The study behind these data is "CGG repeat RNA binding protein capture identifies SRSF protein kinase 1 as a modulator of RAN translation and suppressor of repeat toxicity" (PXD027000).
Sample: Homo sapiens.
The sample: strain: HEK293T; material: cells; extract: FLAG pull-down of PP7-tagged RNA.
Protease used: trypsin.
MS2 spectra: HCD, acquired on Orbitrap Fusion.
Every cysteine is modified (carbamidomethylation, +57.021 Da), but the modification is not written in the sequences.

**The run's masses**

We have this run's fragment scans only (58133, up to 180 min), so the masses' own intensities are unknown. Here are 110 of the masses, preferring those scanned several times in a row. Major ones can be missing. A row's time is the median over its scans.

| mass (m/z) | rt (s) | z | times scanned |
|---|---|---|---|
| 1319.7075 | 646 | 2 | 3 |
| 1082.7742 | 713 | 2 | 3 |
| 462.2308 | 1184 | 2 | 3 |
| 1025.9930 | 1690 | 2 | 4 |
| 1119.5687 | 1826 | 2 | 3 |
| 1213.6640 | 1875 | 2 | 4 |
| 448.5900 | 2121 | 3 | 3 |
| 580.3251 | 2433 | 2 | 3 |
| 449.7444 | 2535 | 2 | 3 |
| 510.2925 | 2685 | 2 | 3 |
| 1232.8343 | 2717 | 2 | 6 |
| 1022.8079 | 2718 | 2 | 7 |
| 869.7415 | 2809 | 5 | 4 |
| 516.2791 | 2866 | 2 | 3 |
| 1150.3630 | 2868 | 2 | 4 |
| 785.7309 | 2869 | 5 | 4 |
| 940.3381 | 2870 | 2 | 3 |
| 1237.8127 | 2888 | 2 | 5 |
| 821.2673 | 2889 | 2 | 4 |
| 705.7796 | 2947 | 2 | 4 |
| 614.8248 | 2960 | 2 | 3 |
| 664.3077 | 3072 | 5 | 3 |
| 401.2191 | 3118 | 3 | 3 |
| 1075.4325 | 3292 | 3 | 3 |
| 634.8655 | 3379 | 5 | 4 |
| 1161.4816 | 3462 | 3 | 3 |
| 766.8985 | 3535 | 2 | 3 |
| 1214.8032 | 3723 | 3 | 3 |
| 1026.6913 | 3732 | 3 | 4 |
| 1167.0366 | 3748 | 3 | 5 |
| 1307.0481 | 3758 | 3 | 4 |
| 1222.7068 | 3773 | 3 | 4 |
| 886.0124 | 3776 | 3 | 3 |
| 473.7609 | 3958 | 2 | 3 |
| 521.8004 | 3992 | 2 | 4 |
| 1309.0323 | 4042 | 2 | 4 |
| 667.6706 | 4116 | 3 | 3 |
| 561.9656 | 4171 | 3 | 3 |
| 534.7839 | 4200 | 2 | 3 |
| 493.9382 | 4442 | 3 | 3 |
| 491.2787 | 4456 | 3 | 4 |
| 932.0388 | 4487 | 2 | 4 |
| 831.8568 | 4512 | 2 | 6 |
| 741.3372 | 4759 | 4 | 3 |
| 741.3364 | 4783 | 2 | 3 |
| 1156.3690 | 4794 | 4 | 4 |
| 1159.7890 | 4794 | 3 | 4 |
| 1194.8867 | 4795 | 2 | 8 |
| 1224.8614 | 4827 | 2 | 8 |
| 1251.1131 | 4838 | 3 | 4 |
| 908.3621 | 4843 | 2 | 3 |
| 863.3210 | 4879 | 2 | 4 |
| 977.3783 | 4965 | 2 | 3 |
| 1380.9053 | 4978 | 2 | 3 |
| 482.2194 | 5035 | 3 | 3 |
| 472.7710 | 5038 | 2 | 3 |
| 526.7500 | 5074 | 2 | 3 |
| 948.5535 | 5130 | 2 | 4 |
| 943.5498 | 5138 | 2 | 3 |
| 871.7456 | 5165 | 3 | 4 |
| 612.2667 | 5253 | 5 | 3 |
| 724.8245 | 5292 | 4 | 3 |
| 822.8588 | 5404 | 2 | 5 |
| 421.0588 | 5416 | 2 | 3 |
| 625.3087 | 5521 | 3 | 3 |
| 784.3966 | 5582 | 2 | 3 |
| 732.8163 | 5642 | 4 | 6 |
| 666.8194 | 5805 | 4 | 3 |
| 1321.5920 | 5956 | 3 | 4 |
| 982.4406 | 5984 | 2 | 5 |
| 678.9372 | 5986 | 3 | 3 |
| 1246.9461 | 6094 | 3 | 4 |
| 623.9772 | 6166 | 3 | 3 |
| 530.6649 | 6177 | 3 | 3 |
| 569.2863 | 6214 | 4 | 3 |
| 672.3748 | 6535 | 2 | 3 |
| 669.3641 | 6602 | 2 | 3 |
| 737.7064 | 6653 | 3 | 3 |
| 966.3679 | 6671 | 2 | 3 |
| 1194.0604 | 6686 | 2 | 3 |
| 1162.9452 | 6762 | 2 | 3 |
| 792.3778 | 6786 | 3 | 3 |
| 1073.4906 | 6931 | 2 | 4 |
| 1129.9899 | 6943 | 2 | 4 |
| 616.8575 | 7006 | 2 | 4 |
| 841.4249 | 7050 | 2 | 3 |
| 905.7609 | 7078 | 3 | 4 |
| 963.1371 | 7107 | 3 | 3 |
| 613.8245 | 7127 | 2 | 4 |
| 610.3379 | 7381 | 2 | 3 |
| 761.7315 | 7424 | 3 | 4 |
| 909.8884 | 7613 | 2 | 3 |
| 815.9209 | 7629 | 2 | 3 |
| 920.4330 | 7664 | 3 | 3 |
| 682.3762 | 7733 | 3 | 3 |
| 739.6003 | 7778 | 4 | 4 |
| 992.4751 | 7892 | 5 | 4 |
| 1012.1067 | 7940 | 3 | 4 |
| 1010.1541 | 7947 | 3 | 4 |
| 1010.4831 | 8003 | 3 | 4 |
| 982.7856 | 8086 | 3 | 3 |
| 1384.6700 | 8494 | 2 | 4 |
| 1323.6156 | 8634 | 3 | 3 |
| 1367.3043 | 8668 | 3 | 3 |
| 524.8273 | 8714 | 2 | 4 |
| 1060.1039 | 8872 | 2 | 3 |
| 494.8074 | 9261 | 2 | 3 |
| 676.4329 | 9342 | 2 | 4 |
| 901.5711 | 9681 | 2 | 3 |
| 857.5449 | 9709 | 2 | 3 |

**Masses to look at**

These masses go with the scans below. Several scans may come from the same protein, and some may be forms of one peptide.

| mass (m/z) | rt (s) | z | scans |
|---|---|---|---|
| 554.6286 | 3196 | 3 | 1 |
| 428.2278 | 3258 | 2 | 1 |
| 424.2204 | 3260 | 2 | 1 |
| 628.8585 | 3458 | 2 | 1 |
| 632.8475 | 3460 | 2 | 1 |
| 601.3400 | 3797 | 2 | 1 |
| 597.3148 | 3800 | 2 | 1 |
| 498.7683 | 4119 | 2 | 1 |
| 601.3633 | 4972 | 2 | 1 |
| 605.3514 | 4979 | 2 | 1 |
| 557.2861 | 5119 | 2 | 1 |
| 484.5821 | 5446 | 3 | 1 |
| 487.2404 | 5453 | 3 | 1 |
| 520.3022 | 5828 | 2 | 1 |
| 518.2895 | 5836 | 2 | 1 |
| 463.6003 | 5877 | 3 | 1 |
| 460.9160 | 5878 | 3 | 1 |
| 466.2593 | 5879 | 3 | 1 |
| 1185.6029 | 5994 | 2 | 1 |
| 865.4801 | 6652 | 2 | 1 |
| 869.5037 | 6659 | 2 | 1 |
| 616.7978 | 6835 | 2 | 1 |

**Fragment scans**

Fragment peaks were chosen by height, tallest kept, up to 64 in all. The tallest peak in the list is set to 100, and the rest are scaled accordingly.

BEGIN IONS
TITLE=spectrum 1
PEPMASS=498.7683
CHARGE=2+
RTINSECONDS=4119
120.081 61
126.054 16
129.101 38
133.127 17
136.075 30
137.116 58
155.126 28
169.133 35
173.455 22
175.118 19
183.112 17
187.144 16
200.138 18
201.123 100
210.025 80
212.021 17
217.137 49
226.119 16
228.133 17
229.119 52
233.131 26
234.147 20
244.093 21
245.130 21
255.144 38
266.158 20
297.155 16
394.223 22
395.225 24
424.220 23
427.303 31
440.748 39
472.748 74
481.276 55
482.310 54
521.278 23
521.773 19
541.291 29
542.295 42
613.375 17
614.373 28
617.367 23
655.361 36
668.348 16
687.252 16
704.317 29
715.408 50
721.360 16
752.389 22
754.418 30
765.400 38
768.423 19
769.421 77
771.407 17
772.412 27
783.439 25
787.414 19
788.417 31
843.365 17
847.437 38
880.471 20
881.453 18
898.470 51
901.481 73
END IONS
Fragment ions: 394.223 is y3 | 541.291 is y4 | 768.423 is y6 | 229.119 is b2 | 133.127 is y1-H2O | 201.123 is a2 | 120.081 is F immonium
Putative peptide: VENLFNEK[+4.0251]
Probability: 0.30

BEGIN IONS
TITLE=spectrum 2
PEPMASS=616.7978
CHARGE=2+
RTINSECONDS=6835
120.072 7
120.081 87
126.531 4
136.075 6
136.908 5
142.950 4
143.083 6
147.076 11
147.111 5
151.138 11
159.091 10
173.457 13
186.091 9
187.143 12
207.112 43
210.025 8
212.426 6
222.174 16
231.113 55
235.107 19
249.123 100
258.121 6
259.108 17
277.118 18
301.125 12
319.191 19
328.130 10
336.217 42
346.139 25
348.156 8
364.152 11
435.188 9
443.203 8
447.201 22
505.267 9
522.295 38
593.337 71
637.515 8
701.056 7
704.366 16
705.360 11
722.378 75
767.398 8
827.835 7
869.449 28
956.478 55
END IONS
Fragment ions: 151.138 is y1 | 222.174 is y2 | 336.217 is y3 | 522.295 is y4 | 593.337 is y5 | 722.378 is y6 | 869.449 is y7 | 956.478 is y8 | 277.118 is b2 | 364.152 is b3 | 319.191 is y3-NH3 | 505.267 is y4-NH3 | 704.366 is y6-H2O | 705.360 is y6-NH3 | 259.108 is b2-H2O | 346.139 is b3-H2O | 249.123 is a2 | 207.112 is int. FS-CO | 235.107 is int. FS | 348.156 is int. FEA | 435.188 is int. SFEA | 443.203 is int. AWNA | 120.081 is F immonium | 159.091 is W immonium
Putative peptide: EFSFEAWNAK[+4.0251]
Probability: 0.99

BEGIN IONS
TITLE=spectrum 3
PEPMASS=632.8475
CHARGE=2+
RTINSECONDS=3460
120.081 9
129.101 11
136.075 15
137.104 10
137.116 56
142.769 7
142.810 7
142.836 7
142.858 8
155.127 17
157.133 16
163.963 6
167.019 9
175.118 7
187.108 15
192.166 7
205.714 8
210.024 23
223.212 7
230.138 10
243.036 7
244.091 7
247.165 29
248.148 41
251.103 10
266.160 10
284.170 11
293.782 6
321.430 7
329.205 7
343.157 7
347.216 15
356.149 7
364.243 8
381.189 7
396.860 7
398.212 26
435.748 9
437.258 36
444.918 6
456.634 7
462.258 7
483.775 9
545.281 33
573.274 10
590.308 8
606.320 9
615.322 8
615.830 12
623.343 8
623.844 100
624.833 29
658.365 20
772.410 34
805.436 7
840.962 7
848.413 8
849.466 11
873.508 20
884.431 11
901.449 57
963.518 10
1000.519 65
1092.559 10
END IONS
Fragment ions: 155.127 is y1 | 284.170 is y2 | 398.212 is y3 | 545.281 is y4 | 658.365 is y5 | 772.410 is y6 | 901.449 is y7 | 1000.519 is y8 | 364.243 is b3 | 137.116 is y1-H2O | 266.160 is y2-H2O | 381.189 is y3-NH3 | 884.431 is y7-NH3 | 247.165 is b2-H2O | 248.148 is b2-NH3 | 347.216 is b3-NH3 | 849.466 is b7-H2O | 963.518 is b8-H2O | 1092.559 is b9-H2O | 623.844 is precursor-H2O 2+ | 244.091 is int. EN | 120.081 is F immonium
Putative peptide: QK[+8.0142]VENLFNEK[+8.0142]
Probability: 0.99

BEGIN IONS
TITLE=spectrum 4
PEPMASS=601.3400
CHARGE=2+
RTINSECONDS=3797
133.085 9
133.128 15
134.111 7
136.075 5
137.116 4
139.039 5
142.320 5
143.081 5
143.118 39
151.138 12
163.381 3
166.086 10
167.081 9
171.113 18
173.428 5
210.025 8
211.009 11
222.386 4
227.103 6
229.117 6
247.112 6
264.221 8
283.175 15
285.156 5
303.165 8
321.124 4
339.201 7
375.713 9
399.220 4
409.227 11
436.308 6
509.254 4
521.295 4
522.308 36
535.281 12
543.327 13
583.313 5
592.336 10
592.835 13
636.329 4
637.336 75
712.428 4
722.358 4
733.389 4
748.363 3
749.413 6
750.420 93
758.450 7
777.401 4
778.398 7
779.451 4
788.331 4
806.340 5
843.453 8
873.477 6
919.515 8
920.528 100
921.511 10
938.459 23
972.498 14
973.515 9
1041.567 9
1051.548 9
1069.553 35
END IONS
Fragment ions: 151.138 is y1 | 264.221 is y2 | 436.308 is y4 | 283.175 is y5 2+ | 712.428 is y6 | 843.453 is y7 | 972.498 is y8 | 1069.553 is y9 | 535.281 is y9 2+ | 637.336 is b5 | 938.459 is b8 | 1051.548 is b9 | 133.128 is y1-H2O | 134.111 is y1-NH3 | 748.363 is b6-H2O | 592.336 is precursor-H2O 2+ | 592.835 is precursor-NH3 2+
Putative peptide: K[+4.0251]PEMFETAIK[+4.0251]
Probability: 0.99

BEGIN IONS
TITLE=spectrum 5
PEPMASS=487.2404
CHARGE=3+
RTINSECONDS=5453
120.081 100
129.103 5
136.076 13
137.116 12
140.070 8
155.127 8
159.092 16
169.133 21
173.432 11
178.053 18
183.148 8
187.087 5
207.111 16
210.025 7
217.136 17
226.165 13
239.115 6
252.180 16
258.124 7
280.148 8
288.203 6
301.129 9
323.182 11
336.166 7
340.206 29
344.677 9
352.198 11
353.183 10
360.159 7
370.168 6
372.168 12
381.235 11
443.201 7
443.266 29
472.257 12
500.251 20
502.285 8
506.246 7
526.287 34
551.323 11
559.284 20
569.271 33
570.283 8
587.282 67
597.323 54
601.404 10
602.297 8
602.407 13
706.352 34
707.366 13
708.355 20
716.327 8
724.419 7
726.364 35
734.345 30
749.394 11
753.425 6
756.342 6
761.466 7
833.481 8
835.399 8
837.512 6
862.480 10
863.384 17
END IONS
Fragment ions: 155.127 is y1 | 226.165 is y2 | 340.206 is y3 | 526.287 is y4 | 597.323 is y5 | 726.364 is y6 | 353.183 is b3 | 500.251 is b4 | 587.282 is b5 | 734.345 is b6 | 863.384 is b7 | 137.116 is y1-H2O | 323.182 is y3-NH3 | 708.355 is y6-H2O | 207.111 is b2-NH3 | 569.271 is b5-H2O | 716.327 is b6-H2O | 472.257 is a4 | 559.284 is a5 | 706.352 is a6 | 835.399 is a7 | 258.124 is int. AW | 301.129 is int. WN | 372.168 is int. AWN | 443.201 is int. AWNA | 120.081 is F immonium | 159.092 is W immonium
Putative peptide: GR[+10.0083]EFSFEAWNAK[+8.0142]
Probability: 0.99

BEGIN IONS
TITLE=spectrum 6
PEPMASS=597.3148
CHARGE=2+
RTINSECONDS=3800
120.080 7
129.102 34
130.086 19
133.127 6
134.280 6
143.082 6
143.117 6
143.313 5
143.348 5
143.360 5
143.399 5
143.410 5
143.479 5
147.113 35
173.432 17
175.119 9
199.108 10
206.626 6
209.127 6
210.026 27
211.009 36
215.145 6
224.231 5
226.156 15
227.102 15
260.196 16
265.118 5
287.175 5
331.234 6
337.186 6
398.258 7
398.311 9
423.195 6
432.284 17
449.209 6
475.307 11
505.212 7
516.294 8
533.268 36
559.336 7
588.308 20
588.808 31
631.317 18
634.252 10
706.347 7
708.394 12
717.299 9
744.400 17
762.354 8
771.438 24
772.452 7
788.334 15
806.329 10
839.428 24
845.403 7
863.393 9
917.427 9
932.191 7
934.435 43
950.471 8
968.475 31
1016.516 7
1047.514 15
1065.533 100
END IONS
Fragment ions: 147.113 is y1 | 260.196 is y2 | 331.234 is y3 | 432.284 is y4 | 708.394 is y6 | 839.428 is y7 | 968.475 is y8 | 1065.533 is y9 | 533.268 is y9 2+ | 226.156 is b2 | 762.354 is b6 | 863.393 is b7 | 934.435 is b8 | 1047.514 is b9 | 129.102 is y1-H2O | 130.086 is y1-NH3 | 950.471 is y8-H2O | 209.127 is b2-NH3 | 337.186 is b3-H2O | 423.195 is b7-H2O 2+ | 588.308 is precursor-H2O 2+ | 588.808 is precursor-NH3 2+ | 199.108 is int. PE-CO | 227.102 is int. PE | 505.212 is int. PEMF | 634.252 is int. PEMFE | 120.080 is F immonium
Putative peptide: KPEMFETAIK
Probability: 0.99

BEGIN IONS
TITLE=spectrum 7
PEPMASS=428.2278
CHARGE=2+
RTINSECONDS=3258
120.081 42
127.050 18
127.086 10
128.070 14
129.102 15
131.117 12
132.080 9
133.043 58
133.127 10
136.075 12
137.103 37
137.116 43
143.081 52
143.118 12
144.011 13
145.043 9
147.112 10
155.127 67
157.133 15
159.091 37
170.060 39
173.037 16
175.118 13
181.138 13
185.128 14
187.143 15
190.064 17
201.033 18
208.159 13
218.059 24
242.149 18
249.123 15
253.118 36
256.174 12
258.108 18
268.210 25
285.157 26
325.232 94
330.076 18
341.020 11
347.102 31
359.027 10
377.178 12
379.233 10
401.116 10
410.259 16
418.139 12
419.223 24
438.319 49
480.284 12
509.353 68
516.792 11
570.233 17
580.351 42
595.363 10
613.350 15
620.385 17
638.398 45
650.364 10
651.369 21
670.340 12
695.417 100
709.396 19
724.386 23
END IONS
Fragment ions: 155.127 is y1 | 268.210 is y2 | 325.232 is y3 | 438.319 is y4 | 509.353 is y5 | 638.398 is y6 | 695.417 is y7 | 218.059 is b2 | 347.102 is b3 | 418.139 is b4 | 137.116 is y1-H2O | 620.385 is y6-H2O | 570.233 is b6-H2O | 133.043 is a1 | 190.064 is a2 | 419.223 is precursor-H2O 2+ | 157.133 is int. AL-CO | 185.128 is int. AL | 242.149 is int. ALG | 258.108 is int. GEA
Putative peptide: CGEALGLK[+8.0142]
Probability: 0.99

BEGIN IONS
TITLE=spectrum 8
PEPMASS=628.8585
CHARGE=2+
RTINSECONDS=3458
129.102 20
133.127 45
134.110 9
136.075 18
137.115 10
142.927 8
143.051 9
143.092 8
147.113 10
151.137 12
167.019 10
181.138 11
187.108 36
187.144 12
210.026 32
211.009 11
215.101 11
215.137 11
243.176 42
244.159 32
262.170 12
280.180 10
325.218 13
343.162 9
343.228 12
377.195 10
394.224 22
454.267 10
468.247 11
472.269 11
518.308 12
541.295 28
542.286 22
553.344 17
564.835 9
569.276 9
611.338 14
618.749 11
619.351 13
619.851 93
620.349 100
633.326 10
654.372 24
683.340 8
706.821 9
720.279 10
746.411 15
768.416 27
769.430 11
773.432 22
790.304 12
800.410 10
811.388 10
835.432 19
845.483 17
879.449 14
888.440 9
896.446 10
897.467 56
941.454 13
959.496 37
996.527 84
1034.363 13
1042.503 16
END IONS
Fragment ions: 151.137 is y1 | 280.180 is y2 | 394.224 is y3 | 541.295 is y4 | 654.372 is y5 | 768.416 is y6 | 897.467 is y7 | 996.527 is y8 | 564.835 is y9 2+ | 133.127 is y1-H2O | 134.110 is y1-NH3 | 262.170 is y2-H2O | 377.195 is y3-NH3 | 879.449 is y7-H2O | 243.176 is b2-H2O | 244.159 is b2-NH3 | 343.228 is b3-NH3 | 472.269 is b4-NH3 | 845.483 is b7-H2O | 619.851 is precursor-H2O 2+ | 620.349 is precursor-NH3 2+ | 343.162 is int. VEN
Putative peptide: QK[+4.0251]VENLFNEK[+4.0251]
Probability: 0.99

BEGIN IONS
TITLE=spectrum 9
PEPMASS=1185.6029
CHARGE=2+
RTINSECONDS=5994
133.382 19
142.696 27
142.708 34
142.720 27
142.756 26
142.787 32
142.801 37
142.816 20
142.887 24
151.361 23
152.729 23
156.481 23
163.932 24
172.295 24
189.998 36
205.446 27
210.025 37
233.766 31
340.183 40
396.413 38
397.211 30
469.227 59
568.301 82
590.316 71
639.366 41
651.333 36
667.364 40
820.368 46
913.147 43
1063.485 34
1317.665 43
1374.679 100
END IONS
Fragment ions: 1317.665 is y12 | 1374.679 is y13 | 568.301 is b5 | 667.364 is b6 | 469.227 is int. PEIE
Putative peptide: VPEIEVTVEGPNNNNPQTSAVR[+6.0201]
Probability: 0.60

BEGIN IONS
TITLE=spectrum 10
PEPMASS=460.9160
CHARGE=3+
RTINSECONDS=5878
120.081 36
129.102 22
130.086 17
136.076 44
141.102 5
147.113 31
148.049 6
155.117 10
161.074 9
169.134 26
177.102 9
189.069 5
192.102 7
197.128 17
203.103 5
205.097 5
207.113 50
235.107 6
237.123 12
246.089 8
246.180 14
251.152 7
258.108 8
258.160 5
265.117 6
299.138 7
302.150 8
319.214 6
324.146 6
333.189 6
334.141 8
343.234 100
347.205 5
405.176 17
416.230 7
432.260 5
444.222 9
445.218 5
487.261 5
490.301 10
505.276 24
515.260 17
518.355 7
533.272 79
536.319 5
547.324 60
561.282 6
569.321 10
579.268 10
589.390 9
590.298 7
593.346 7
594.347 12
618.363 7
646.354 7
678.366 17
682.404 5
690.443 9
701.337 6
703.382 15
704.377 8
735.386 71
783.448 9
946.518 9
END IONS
Fragment ions: 147.113 is y1 | 246.180 is y2 | 343.234 is y3 | 490.301 is y4 | 547.324 is y5 | 678.366 is y6 | 735.386 is y7 | 333.189 is b3 | 533.272 is b5 | 646.354 is b6 | 703.382 is b7 | 129.102 is y1-H2O | 130.086 is y1-NH3 | 416.230 is y8-NH3 2+ | 258.160 is b2-H2O | 444.222 is b4-H2O | 515.260 is b5-H2O | 505.276 is a5 | 618.363 is a6 | 161.074 is int. GM-CO | 169.134 is int. PV-CO | 177.102 is int. FG-CO | 189.069 is int. GM | 197.128 is int. PV | 205.097 is int. FG | 246.089 is int. GMG | 258.108 is int. GEA | 302.150 is int. GFP | 334.141 is int. FGE | 405.176 is int. FGEA | 120.081 is F immonium
Putative peptide: KFGEAIGMGFPVK
Probability: 0.99

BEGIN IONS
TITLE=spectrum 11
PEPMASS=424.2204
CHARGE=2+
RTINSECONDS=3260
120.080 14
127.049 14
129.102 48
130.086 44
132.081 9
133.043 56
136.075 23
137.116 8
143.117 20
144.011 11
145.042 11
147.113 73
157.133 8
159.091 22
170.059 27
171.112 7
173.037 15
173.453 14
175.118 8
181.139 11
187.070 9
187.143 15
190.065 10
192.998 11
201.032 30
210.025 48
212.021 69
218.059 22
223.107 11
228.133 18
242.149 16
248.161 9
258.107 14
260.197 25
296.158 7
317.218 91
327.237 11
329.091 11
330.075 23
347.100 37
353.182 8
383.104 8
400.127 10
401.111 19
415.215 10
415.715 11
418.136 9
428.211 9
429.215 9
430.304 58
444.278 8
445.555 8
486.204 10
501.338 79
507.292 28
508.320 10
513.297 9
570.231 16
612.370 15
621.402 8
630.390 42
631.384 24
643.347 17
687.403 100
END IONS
Relative to scan 7, this peptide measures about 8.01 Da lighter. Recurring here: scan 7's b2, b3 and b4. Moved by the same mass: that scan's y1 to 147.113, y2 to 260.197, y3 to 317.218, y4 to 430.304, y5 to 501.338.
Fragment ions: 147.113 is y1 | 260.197 is y2 | 317.218 is y3 | 430.304 is y4 | 501.338 is y5 | 630.390 is y6 | 687.403 is y7 | 218.059 is b2 | 347.100 is b3 | 418.136 is b4 | 129.102 is y1-H2O | 130.086 is y1-NH3 | 612.370 is y6-H2O | 329.091 is b3-H2O | 400.127 is b4-H2O | 570.231 is b6-H2O | 133.043 is a1 | 190.065 is a2 | 415.215 is precursor-H2O 2+ | 415.715 is precursor-NH3 2+ | 143.117 is int. LG-CO | 171.112 is int. LG | 187.070 is int. GE | 242.149 is int. ALG | 258.107 is int. GEA
Putative peptide: CGEALGLK
Probability: 0.99

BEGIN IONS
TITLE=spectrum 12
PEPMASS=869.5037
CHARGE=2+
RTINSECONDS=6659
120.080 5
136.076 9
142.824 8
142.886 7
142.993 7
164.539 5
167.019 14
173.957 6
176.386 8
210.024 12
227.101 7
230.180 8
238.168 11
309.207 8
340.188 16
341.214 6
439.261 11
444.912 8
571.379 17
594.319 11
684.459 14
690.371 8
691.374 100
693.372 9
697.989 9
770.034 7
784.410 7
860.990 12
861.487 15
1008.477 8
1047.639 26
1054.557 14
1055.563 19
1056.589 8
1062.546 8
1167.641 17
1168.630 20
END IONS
Fragment ions: 238.168 is y2 | 309.207 is y3 | 594.319 is y6 | 691.374 is y7 | 1054.557 is y10 | 1167.641 is y11 | 230.180 is b2 | 571.379 is b5 | 684.459 is b6 | 1047.639 is b9 | 341.214 is b3-H2O | 860.990 is precursor-NH3 2+ | 227.101 is int. PE | 340.188 is int. PEL | 136.076 is Y immonium | 861.487 is precursor-NH3 2+ 13C | 1055.563 is y10 13C
Putative peptide: K[+4.0251]PELVISYLPPGMASK[+4.0251]
Probability: 0.85

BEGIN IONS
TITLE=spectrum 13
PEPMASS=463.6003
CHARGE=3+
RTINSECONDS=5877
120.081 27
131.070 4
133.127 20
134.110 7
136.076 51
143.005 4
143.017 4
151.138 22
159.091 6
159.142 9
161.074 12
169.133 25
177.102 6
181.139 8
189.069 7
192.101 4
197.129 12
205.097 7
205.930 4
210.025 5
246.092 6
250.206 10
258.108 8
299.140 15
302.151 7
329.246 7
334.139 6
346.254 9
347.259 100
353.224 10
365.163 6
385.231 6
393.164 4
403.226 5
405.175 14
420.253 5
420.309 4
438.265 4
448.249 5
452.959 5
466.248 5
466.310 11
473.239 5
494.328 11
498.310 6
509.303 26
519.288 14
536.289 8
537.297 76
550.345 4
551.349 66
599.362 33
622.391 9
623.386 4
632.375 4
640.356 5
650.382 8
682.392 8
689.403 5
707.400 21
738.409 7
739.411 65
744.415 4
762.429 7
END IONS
Fragment ions: 151.138 is y1 | 250.206 is y2 | 347.259 is y3 | 494.328 is y4 | 551.349 is y5 | 682.392 is y6 | 739.411 is y7 | 537.297 is b5 | 650.382 is b6 | 707.400 is b7 | 133.127 is y1-H2O | 134.110 is y1-NH3 | 329.246 is y3-H2O | 448.249 is b4-H2O | 519.288 is b5-H2O | 632.375 is b6-H2O | 509.303 is a5 | 161.074 is int. GM-CO | 169.133 is int. PV-CO | 177.102 is int. FG-CO | 189.069 is int. GM | 197.129 is int. PV | 205.097 is int. FG | 246.092 is int. GMG | 258.108 is int. GEA | 302.151 is int. IGM | 334.139 is int. FGE | 405.175 is int. FGEA | 120.081 is F immonium
Putative peptide: K[+4.0251]FGEAIGMGFPVK[+4.0251]
Probability: 0.99

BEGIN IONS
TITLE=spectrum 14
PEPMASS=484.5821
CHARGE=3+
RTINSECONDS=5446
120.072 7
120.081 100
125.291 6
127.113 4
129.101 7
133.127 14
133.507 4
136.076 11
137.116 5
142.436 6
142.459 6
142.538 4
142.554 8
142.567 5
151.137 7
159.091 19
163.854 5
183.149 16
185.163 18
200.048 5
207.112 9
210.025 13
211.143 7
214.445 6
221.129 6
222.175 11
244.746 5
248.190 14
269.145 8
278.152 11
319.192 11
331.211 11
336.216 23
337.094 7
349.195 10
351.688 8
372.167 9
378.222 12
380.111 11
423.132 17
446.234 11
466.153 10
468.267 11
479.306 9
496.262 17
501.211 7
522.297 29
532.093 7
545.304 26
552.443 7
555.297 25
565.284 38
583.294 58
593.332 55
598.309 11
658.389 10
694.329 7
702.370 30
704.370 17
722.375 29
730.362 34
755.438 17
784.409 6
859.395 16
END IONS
Against scan 2, this peptide measures about 219.14 Da heavier. The peaks in common include that scan's y1, y2, y3, y4, y5 and y6. Shifted by that mass: scan 2's b2 to 496.262 (b4 here), b3 to 583.294 (b5 here).
Fragment ions: 151.137 is y1 | 222.175 is y2 | 336.216 is y3 | 522.297 is y4 | 593.332 is y5 | 722.375 is y6 | 349.195 is b3 | 496.262 is b4 | 583.294 is b5 | 730.362 is b6 | 859.395 is b7 | 133.127 is y1-H2O | 319.192 is y3-NH3 | 704.370 is y6-H2O | 565.284 is b5-H2O | 468.267 is a4 | 555.297 is a5 | 702.370 is a6 | 372.167 is int. AWN | 501.211 is int. EAWN | 120.081 is F immonium | 159.091 is W immonium
Putative peptide: GR[+6.0201]EFSFEAWNAK[+4.0251]
Probability: 0.99

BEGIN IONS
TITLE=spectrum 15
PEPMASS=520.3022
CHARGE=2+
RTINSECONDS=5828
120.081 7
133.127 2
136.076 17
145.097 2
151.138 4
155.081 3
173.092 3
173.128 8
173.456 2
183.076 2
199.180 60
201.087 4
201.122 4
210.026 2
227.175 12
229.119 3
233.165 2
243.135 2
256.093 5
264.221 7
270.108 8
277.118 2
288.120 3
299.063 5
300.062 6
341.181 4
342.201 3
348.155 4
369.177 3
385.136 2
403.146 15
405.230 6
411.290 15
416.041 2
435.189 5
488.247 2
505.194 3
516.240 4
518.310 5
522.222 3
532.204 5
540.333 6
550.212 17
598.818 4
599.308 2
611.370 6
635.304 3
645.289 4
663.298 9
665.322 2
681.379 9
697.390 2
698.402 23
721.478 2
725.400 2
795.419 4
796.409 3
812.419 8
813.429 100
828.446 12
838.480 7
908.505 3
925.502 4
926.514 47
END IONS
Fragment ions: 151.138 is y1 | 264.221 is y2 | 411.290 is y3 | 540.333 is y4 | 611.370 is y5 | 698.402 is y6 | 813.429 is y7 | 926.514 is y8 | 227.175 is b2 | 342.201 is b3 | 133.127 is y1-H2O | 681.379 is y6-NH3 | 795.419 is y7-H2O | 796.409 is y7-NH3 | 908.505 is y8-H2O | 199.180 is a2 | 173.092 is int. AE-CO | 183.076 is int. AE-H2O | 201.087 is int. AE | 201.122 is int. LD-CO | 229.119 is int. LD | 270.108 is int. SAE-H2O | 277.118 is int. EF | 288.120 is int. SAE | 348.155 is int. AEF | 403.146 is int. DSAE | 435.189 is int. SAEF | 120.081 is F immonium
Putative peptide: ILDSAEFIK[+4.0251]
Probability: 0.99

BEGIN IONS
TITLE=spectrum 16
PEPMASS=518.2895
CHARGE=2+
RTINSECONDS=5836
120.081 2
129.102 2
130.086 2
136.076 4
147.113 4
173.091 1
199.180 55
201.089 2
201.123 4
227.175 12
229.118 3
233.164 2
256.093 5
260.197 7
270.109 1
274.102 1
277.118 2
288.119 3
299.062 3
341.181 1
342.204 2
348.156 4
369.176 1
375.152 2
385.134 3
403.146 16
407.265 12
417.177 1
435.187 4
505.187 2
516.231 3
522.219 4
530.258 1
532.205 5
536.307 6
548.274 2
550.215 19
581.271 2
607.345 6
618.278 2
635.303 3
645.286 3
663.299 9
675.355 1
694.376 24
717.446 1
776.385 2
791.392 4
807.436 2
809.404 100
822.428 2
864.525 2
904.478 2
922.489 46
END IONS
Against scan 15, this peptide measures about 4.03 Da lighter. Shared peaks include that scan's b2 and b3. Shifted by that mass: that scan's y1 to 147.113, y2 to 260.197, y3 to 407.265, y4 to 536.307, y5 to 607.345.
Fragment ions: 147.113 is y1 | 260.197 is y2 | 407.265 is y3 | 536.307 is y4 | 607.345 is y5 | 694.376 is y6 | 809.404 is y7 | 922.489 is y8 | 227.175 is b2 | 342.204 is b3 | 776.385 is b7 | 129.102 is y1-H2O | 130.086 is y1-NH3 | 791.392 is y7-H2O | 904.478 is y8-H2O | 199.180 is a2 | 173.091 is int. AE-CO | 201.089 is int. AE | 201.123 is int. LD-CO | 229.118 is int. LD | 256.093 is int. DSA-H2O | 270.109 is int. SAE-H2O | 274.102 is int. DSA | 277.118 is int. EF | 288.119 is int. SAE | 348.156 is int. AEF | 403.146 is int. DSAE | 435.187 is int. SAEF | 120.081 is F immonium
Putative peptide: ILDSAEFIK
Probability: 0.99

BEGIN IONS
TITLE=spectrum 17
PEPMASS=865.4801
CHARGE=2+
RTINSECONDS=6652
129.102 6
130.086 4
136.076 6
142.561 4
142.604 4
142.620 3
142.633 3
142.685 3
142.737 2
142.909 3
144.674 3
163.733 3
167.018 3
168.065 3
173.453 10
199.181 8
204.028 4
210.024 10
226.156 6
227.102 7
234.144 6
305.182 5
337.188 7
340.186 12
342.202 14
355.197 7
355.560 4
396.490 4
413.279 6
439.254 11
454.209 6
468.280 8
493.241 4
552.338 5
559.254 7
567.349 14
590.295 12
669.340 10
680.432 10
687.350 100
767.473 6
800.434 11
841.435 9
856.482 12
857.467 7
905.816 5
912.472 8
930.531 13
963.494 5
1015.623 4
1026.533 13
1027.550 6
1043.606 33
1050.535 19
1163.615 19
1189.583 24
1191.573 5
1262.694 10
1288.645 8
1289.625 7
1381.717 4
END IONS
Fragment ions: 234.144 is y2 | 305.182 is y3 | 493.241 is y5 | 590.295 is y6 | 687.350 is y7 | 800.434 is y8 | 963.494 is y9 | 1050.535 is y10 | 1163.615 is y11 | 1262.694 is y12 | 226.156 is b2 | 355.197 is b3 | 468.280 is b4 | 567.349 is b5 | 680.432 is b6 | 767.473 is b7 | 930.531 is b8 | 1043.606 is b9 | 129.102 is y1-H2O | 130.086 is y1-NH3 | 669.340 is y7-H2O | 337.188 is b3-H2O | 1015.623 is a9 | 856.482 is precursor-H2O 2+ | 227.102 is int. PE | 340.186 is int. PEL | 342.202 is int. ELV | 413.279 is int. LVIS | 439.254 is int. PELV | 454.209 is int. PPGMA | 552.338 is int. PELVI | 136.076 is Y immonium
Putative peptide: KPELVISYLPPGMASK
Probability: 0.99

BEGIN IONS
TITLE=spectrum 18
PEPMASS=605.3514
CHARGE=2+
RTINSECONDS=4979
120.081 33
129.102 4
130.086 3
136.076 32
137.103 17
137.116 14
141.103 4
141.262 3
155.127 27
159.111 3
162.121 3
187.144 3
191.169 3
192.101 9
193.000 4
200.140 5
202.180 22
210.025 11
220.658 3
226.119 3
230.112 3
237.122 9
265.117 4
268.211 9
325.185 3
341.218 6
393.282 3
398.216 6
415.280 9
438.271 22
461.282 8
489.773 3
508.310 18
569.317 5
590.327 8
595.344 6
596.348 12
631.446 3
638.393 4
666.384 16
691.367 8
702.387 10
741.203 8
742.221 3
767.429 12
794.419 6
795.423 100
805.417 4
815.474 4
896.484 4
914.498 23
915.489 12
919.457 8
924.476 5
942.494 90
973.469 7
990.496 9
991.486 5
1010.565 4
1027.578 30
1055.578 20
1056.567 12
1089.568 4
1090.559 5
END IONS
Fragment ions: 155.127 is y1 | 268.211 is y2 | 415.280 is y3 | 702.387 is y6 | 393.282 is b3 | 508.310 is b4 | 595.344 is b5 | 666.384 is b6 | 795.423 is b7 | 398.216 is b7 2+ | 942.494 is b8 | 1055.578 is b9 | 137.116 is y1-H2O | 325.185 is b6-NH3 2+ | 924.476 is b8-H2O | 767.429 is a7 | 914.498 is a8 | 1027.578 is a9 | 596.348 is precursor-H2O 2+ | 120.081 is F immonium
Putative peptide: R[+10.0083]ILDSAEFIK[+8.0142]
Probability: 0.99

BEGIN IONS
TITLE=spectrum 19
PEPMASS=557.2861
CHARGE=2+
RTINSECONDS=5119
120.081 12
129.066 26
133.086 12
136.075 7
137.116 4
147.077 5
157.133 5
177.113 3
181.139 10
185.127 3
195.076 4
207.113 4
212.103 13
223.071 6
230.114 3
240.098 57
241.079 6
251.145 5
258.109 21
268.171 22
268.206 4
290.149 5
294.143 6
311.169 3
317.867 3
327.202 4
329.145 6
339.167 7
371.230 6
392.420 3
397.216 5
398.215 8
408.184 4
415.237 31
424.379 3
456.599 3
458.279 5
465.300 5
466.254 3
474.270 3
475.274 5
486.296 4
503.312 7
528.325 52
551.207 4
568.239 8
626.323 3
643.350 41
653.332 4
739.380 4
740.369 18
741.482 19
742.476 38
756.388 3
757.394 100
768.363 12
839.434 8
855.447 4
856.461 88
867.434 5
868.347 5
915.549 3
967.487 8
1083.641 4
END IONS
Fragment ions: 181.139 is y1 | 268.171 is y2 | 415.237 is y3 | 528.325 is y4 | 643.350 is y5 | 757.394 is y6 | 856.461 is y7 | 258.109 is b2 | 251.145 is y2-NH3 | 398.215 is y3-NH3 | 626.323 is y5-NH3 | 739.380 is y6-H2O | 740.369 is y6-NH3 | 839.434 is y7-NH3 | 967.487 is y8-NH3 | 240.098 is b2-H2O | 241.079 is b2-NH3 | 339.167 is b3-H2O | 568.239 is b5-H2O | 230.114 is a2 | 329.145 is int. VND | 120.081 is F immonium
Putative peptide: EQVNDLFSR[+6.0201]
Probability: 0.99

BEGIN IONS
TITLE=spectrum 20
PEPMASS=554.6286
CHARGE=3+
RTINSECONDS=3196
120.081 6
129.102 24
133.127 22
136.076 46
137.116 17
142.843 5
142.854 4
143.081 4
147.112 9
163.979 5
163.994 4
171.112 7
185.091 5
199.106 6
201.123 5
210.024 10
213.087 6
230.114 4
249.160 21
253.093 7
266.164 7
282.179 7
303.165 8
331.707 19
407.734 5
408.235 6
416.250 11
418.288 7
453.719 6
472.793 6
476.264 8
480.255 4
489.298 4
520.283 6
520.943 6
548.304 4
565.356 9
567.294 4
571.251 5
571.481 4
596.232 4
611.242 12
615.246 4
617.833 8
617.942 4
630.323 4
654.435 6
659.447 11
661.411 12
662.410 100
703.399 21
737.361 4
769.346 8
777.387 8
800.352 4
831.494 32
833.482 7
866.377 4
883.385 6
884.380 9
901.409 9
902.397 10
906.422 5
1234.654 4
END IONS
Fragment ions: 282.179 is y2 | 418.288 is y3 | 565.356 is y4 | 662.410 is y5 | 331.707 is y5 2+ | 1234.654 is y11 | 617.833 is y11 2+ | 520.943 is y14 3+ | 199.106 is b2 | 901.409 is b9 | 769.346 is b8-H2O | 883.385 is b9-H2O | 884.380 is b9-NH3 | 171.112 is a2 | 120.081 is F immonium
Putative peptide: TPTQTNGSNVPFK[+8.0142]PR[+10.0083]
Probability: 0.99

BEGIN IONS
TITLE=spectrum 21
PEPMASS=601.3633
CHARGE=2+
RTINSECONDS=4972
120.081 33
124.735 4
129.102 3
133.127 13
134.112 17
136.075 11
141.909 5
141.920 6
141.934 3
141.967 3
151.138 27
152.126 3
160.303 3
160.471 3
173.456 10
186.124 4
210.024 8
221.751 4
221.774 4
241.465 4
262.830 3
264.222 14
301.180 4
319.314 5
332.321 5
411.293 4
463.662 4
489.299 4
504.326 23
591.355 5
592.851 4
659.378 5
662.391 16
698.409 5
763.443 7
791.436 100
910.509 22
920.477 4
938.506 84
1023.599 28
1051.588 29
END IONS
Against scan 15, the neutral mass is about 162.12 Da heavier. Shared peaks include scan 15's y1, y2, y3 and y6. Moved by the same mass: scan 15's b3 to 504.326 (b4 here).
Fragment ions: 151.138 is y1 | 264.222 is y2 | 411.293 is y3 | 698.409 is y6 | 504.326 is b4 | 591.355 is b5 | 662.391 is b6 | 791.436 is b7 | 938.506 is b8 | 1051.588 is b9 | 133.127 is y1-H2O | 134.112 is y1-NH3 | 763.443 is a7 | 910.509 is a8 | 1023.599 is a9 | 592.851 is precursor-NH3 2+ | 120.081 is F immonium
Putative peptide: R[+6.0201]ILDSAEFIK[+4.0251]
Probability: 0.99

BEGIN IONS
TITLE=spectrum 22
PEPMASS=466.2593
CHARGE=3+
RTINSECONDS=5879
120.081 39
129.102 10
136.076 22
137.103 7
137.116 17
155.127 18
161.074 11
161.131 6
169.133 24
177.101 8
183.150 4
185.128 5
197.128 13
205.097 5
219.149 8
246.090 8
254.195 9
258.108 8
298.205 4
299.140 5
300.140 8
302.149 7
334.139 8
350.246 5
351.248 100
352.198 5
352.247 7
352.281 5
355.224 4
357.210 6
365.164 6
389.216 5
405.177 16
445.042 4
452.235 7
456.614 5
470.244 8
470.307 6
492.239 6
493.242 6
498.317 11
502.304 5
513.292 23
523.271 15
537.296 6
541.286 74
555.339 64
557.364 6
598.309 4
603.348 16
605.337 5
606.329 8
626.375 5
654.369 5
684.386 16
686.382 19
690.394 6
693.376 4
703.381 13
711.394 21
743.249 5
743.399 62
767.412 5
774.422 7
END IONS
Fragment ions: 155.127 is y1 | 254.195 is y2 | 351.248 is y3 | 498.317 is y4 | 555.339 is y5 | 686.382 is y6 | 743.399 is y7 | 470.244 is b4 | 541.286 is b5 | 654.369 is b6 | 711.394 is b7 | 137.116 is y1-H2O | 452.235 is b4-H2O | 523.271 is b5-H2O | 693.376 is b7-H2O | 513.292 is a5 | 626.375 is a6 | 169.133 is int. PV-CO | 177.101 is int. FG-CO | 185.128 is int. AI | 197.128 is int. PV | 205.097 is int. FG | 246.090 is int. GMG | 258.108 is int. GEA | 302.149 is int. GFP | 334.139 is int. FGE | 405.177 is int. FGEA | 120.081 is F immonium
Putative peptide: K[+8.0142]FGEAIGMGFPVK[+8.0142]
Probability: 0.99

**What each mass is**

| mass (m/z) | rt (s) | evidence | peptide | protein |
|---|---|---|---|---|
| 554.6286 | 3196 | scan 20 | TPTQTNGSNVPFK[+8.0142]PR[+10.0083] | GTF2I |
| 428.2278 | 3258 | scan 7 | CGEALGLK[+8.0142] | GTF2I |
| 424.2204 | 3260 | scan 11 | CGEALGLK | GTF2I |
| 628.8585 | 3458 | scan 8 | QK[+4.0251]VENLFNEK[+4.0251] | GTF2I |
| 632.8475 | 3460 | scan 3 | QK[+8.0142]VENLFNEK[+8.0142] | GTF2I |
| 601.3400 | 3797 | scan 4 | K[+4.0251]PEMFETAIK[+4.0251] | GTF2I |
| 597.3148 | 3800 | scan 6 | KPEMFETAIK | GTF2I |
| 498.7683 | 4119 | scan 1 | VENLFNEK[+4.0251] (only a guess) | GTF2I, if the peptide is right |
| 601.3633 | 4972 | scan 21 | R[+6.0201]ILDSAEFIK[+4.0251] | GTF2I |
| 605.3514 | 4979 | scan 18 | R[+10.0083]ILDSAEFIK[+8.0142] | GTF2I |
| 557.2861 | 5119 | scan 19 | EQVNDLFSR[+6.0201] | GTF2I (or a close relative) |
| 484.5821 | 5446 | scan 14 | GR[+6.0201]EFSFEAWNAK[+4.0251] | GTF2I |
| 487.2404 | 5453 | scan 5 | GR[+10.0083]EFSFEAWNAK[+8.0142] | GTF2I |
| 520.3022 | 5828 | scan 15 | ILDSAEFIK[+4.0251] | GTF2I |
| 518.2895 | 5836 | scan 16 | ILDSAEFIK | GTF2I |
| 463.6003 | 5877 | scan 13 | K[+4.0251]FGEAIGMGFPVK[+4.0251] | GTF2I |
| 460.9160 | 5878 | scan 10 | KFGEAIGMGFPVK | GTF2I |
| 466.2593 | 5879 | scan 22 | K[+8.0142]FGEAIGMGFPVK[+8.0142] | GTF2I |
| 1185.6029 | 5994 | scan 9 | VPEIEVTVEGPNNNNPQTSAVR[+6.0201] (uncertain) | GTF2I, if the peptide is right |
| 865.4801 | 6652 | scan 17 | KPELVISYLPPGMASK | GTF2I |
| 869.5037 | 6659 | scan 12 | K[+4.0251]PELVISYLPPGMASK[+4.0251] | GTF2I |
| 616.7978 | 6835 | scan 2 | EFSFEAWNAK[+4.0251] | GTF2I |

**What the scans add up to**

- Scans 2, 3, 4, 5, 6, 7, 8, 10, 11, 12, 13, 14, 15, 16, 17, 18, 19, 20, 21 and 22: 11 peptides of General transcription factor II-I (GTF2I, P78347). These scans cover residues 645-660, 703-729, 735-752, 807-816, 870-891 and 928-937 of its 998 residues. 1 of the peptides could also come from a close relative. Scans 1 and 9 may belong here too.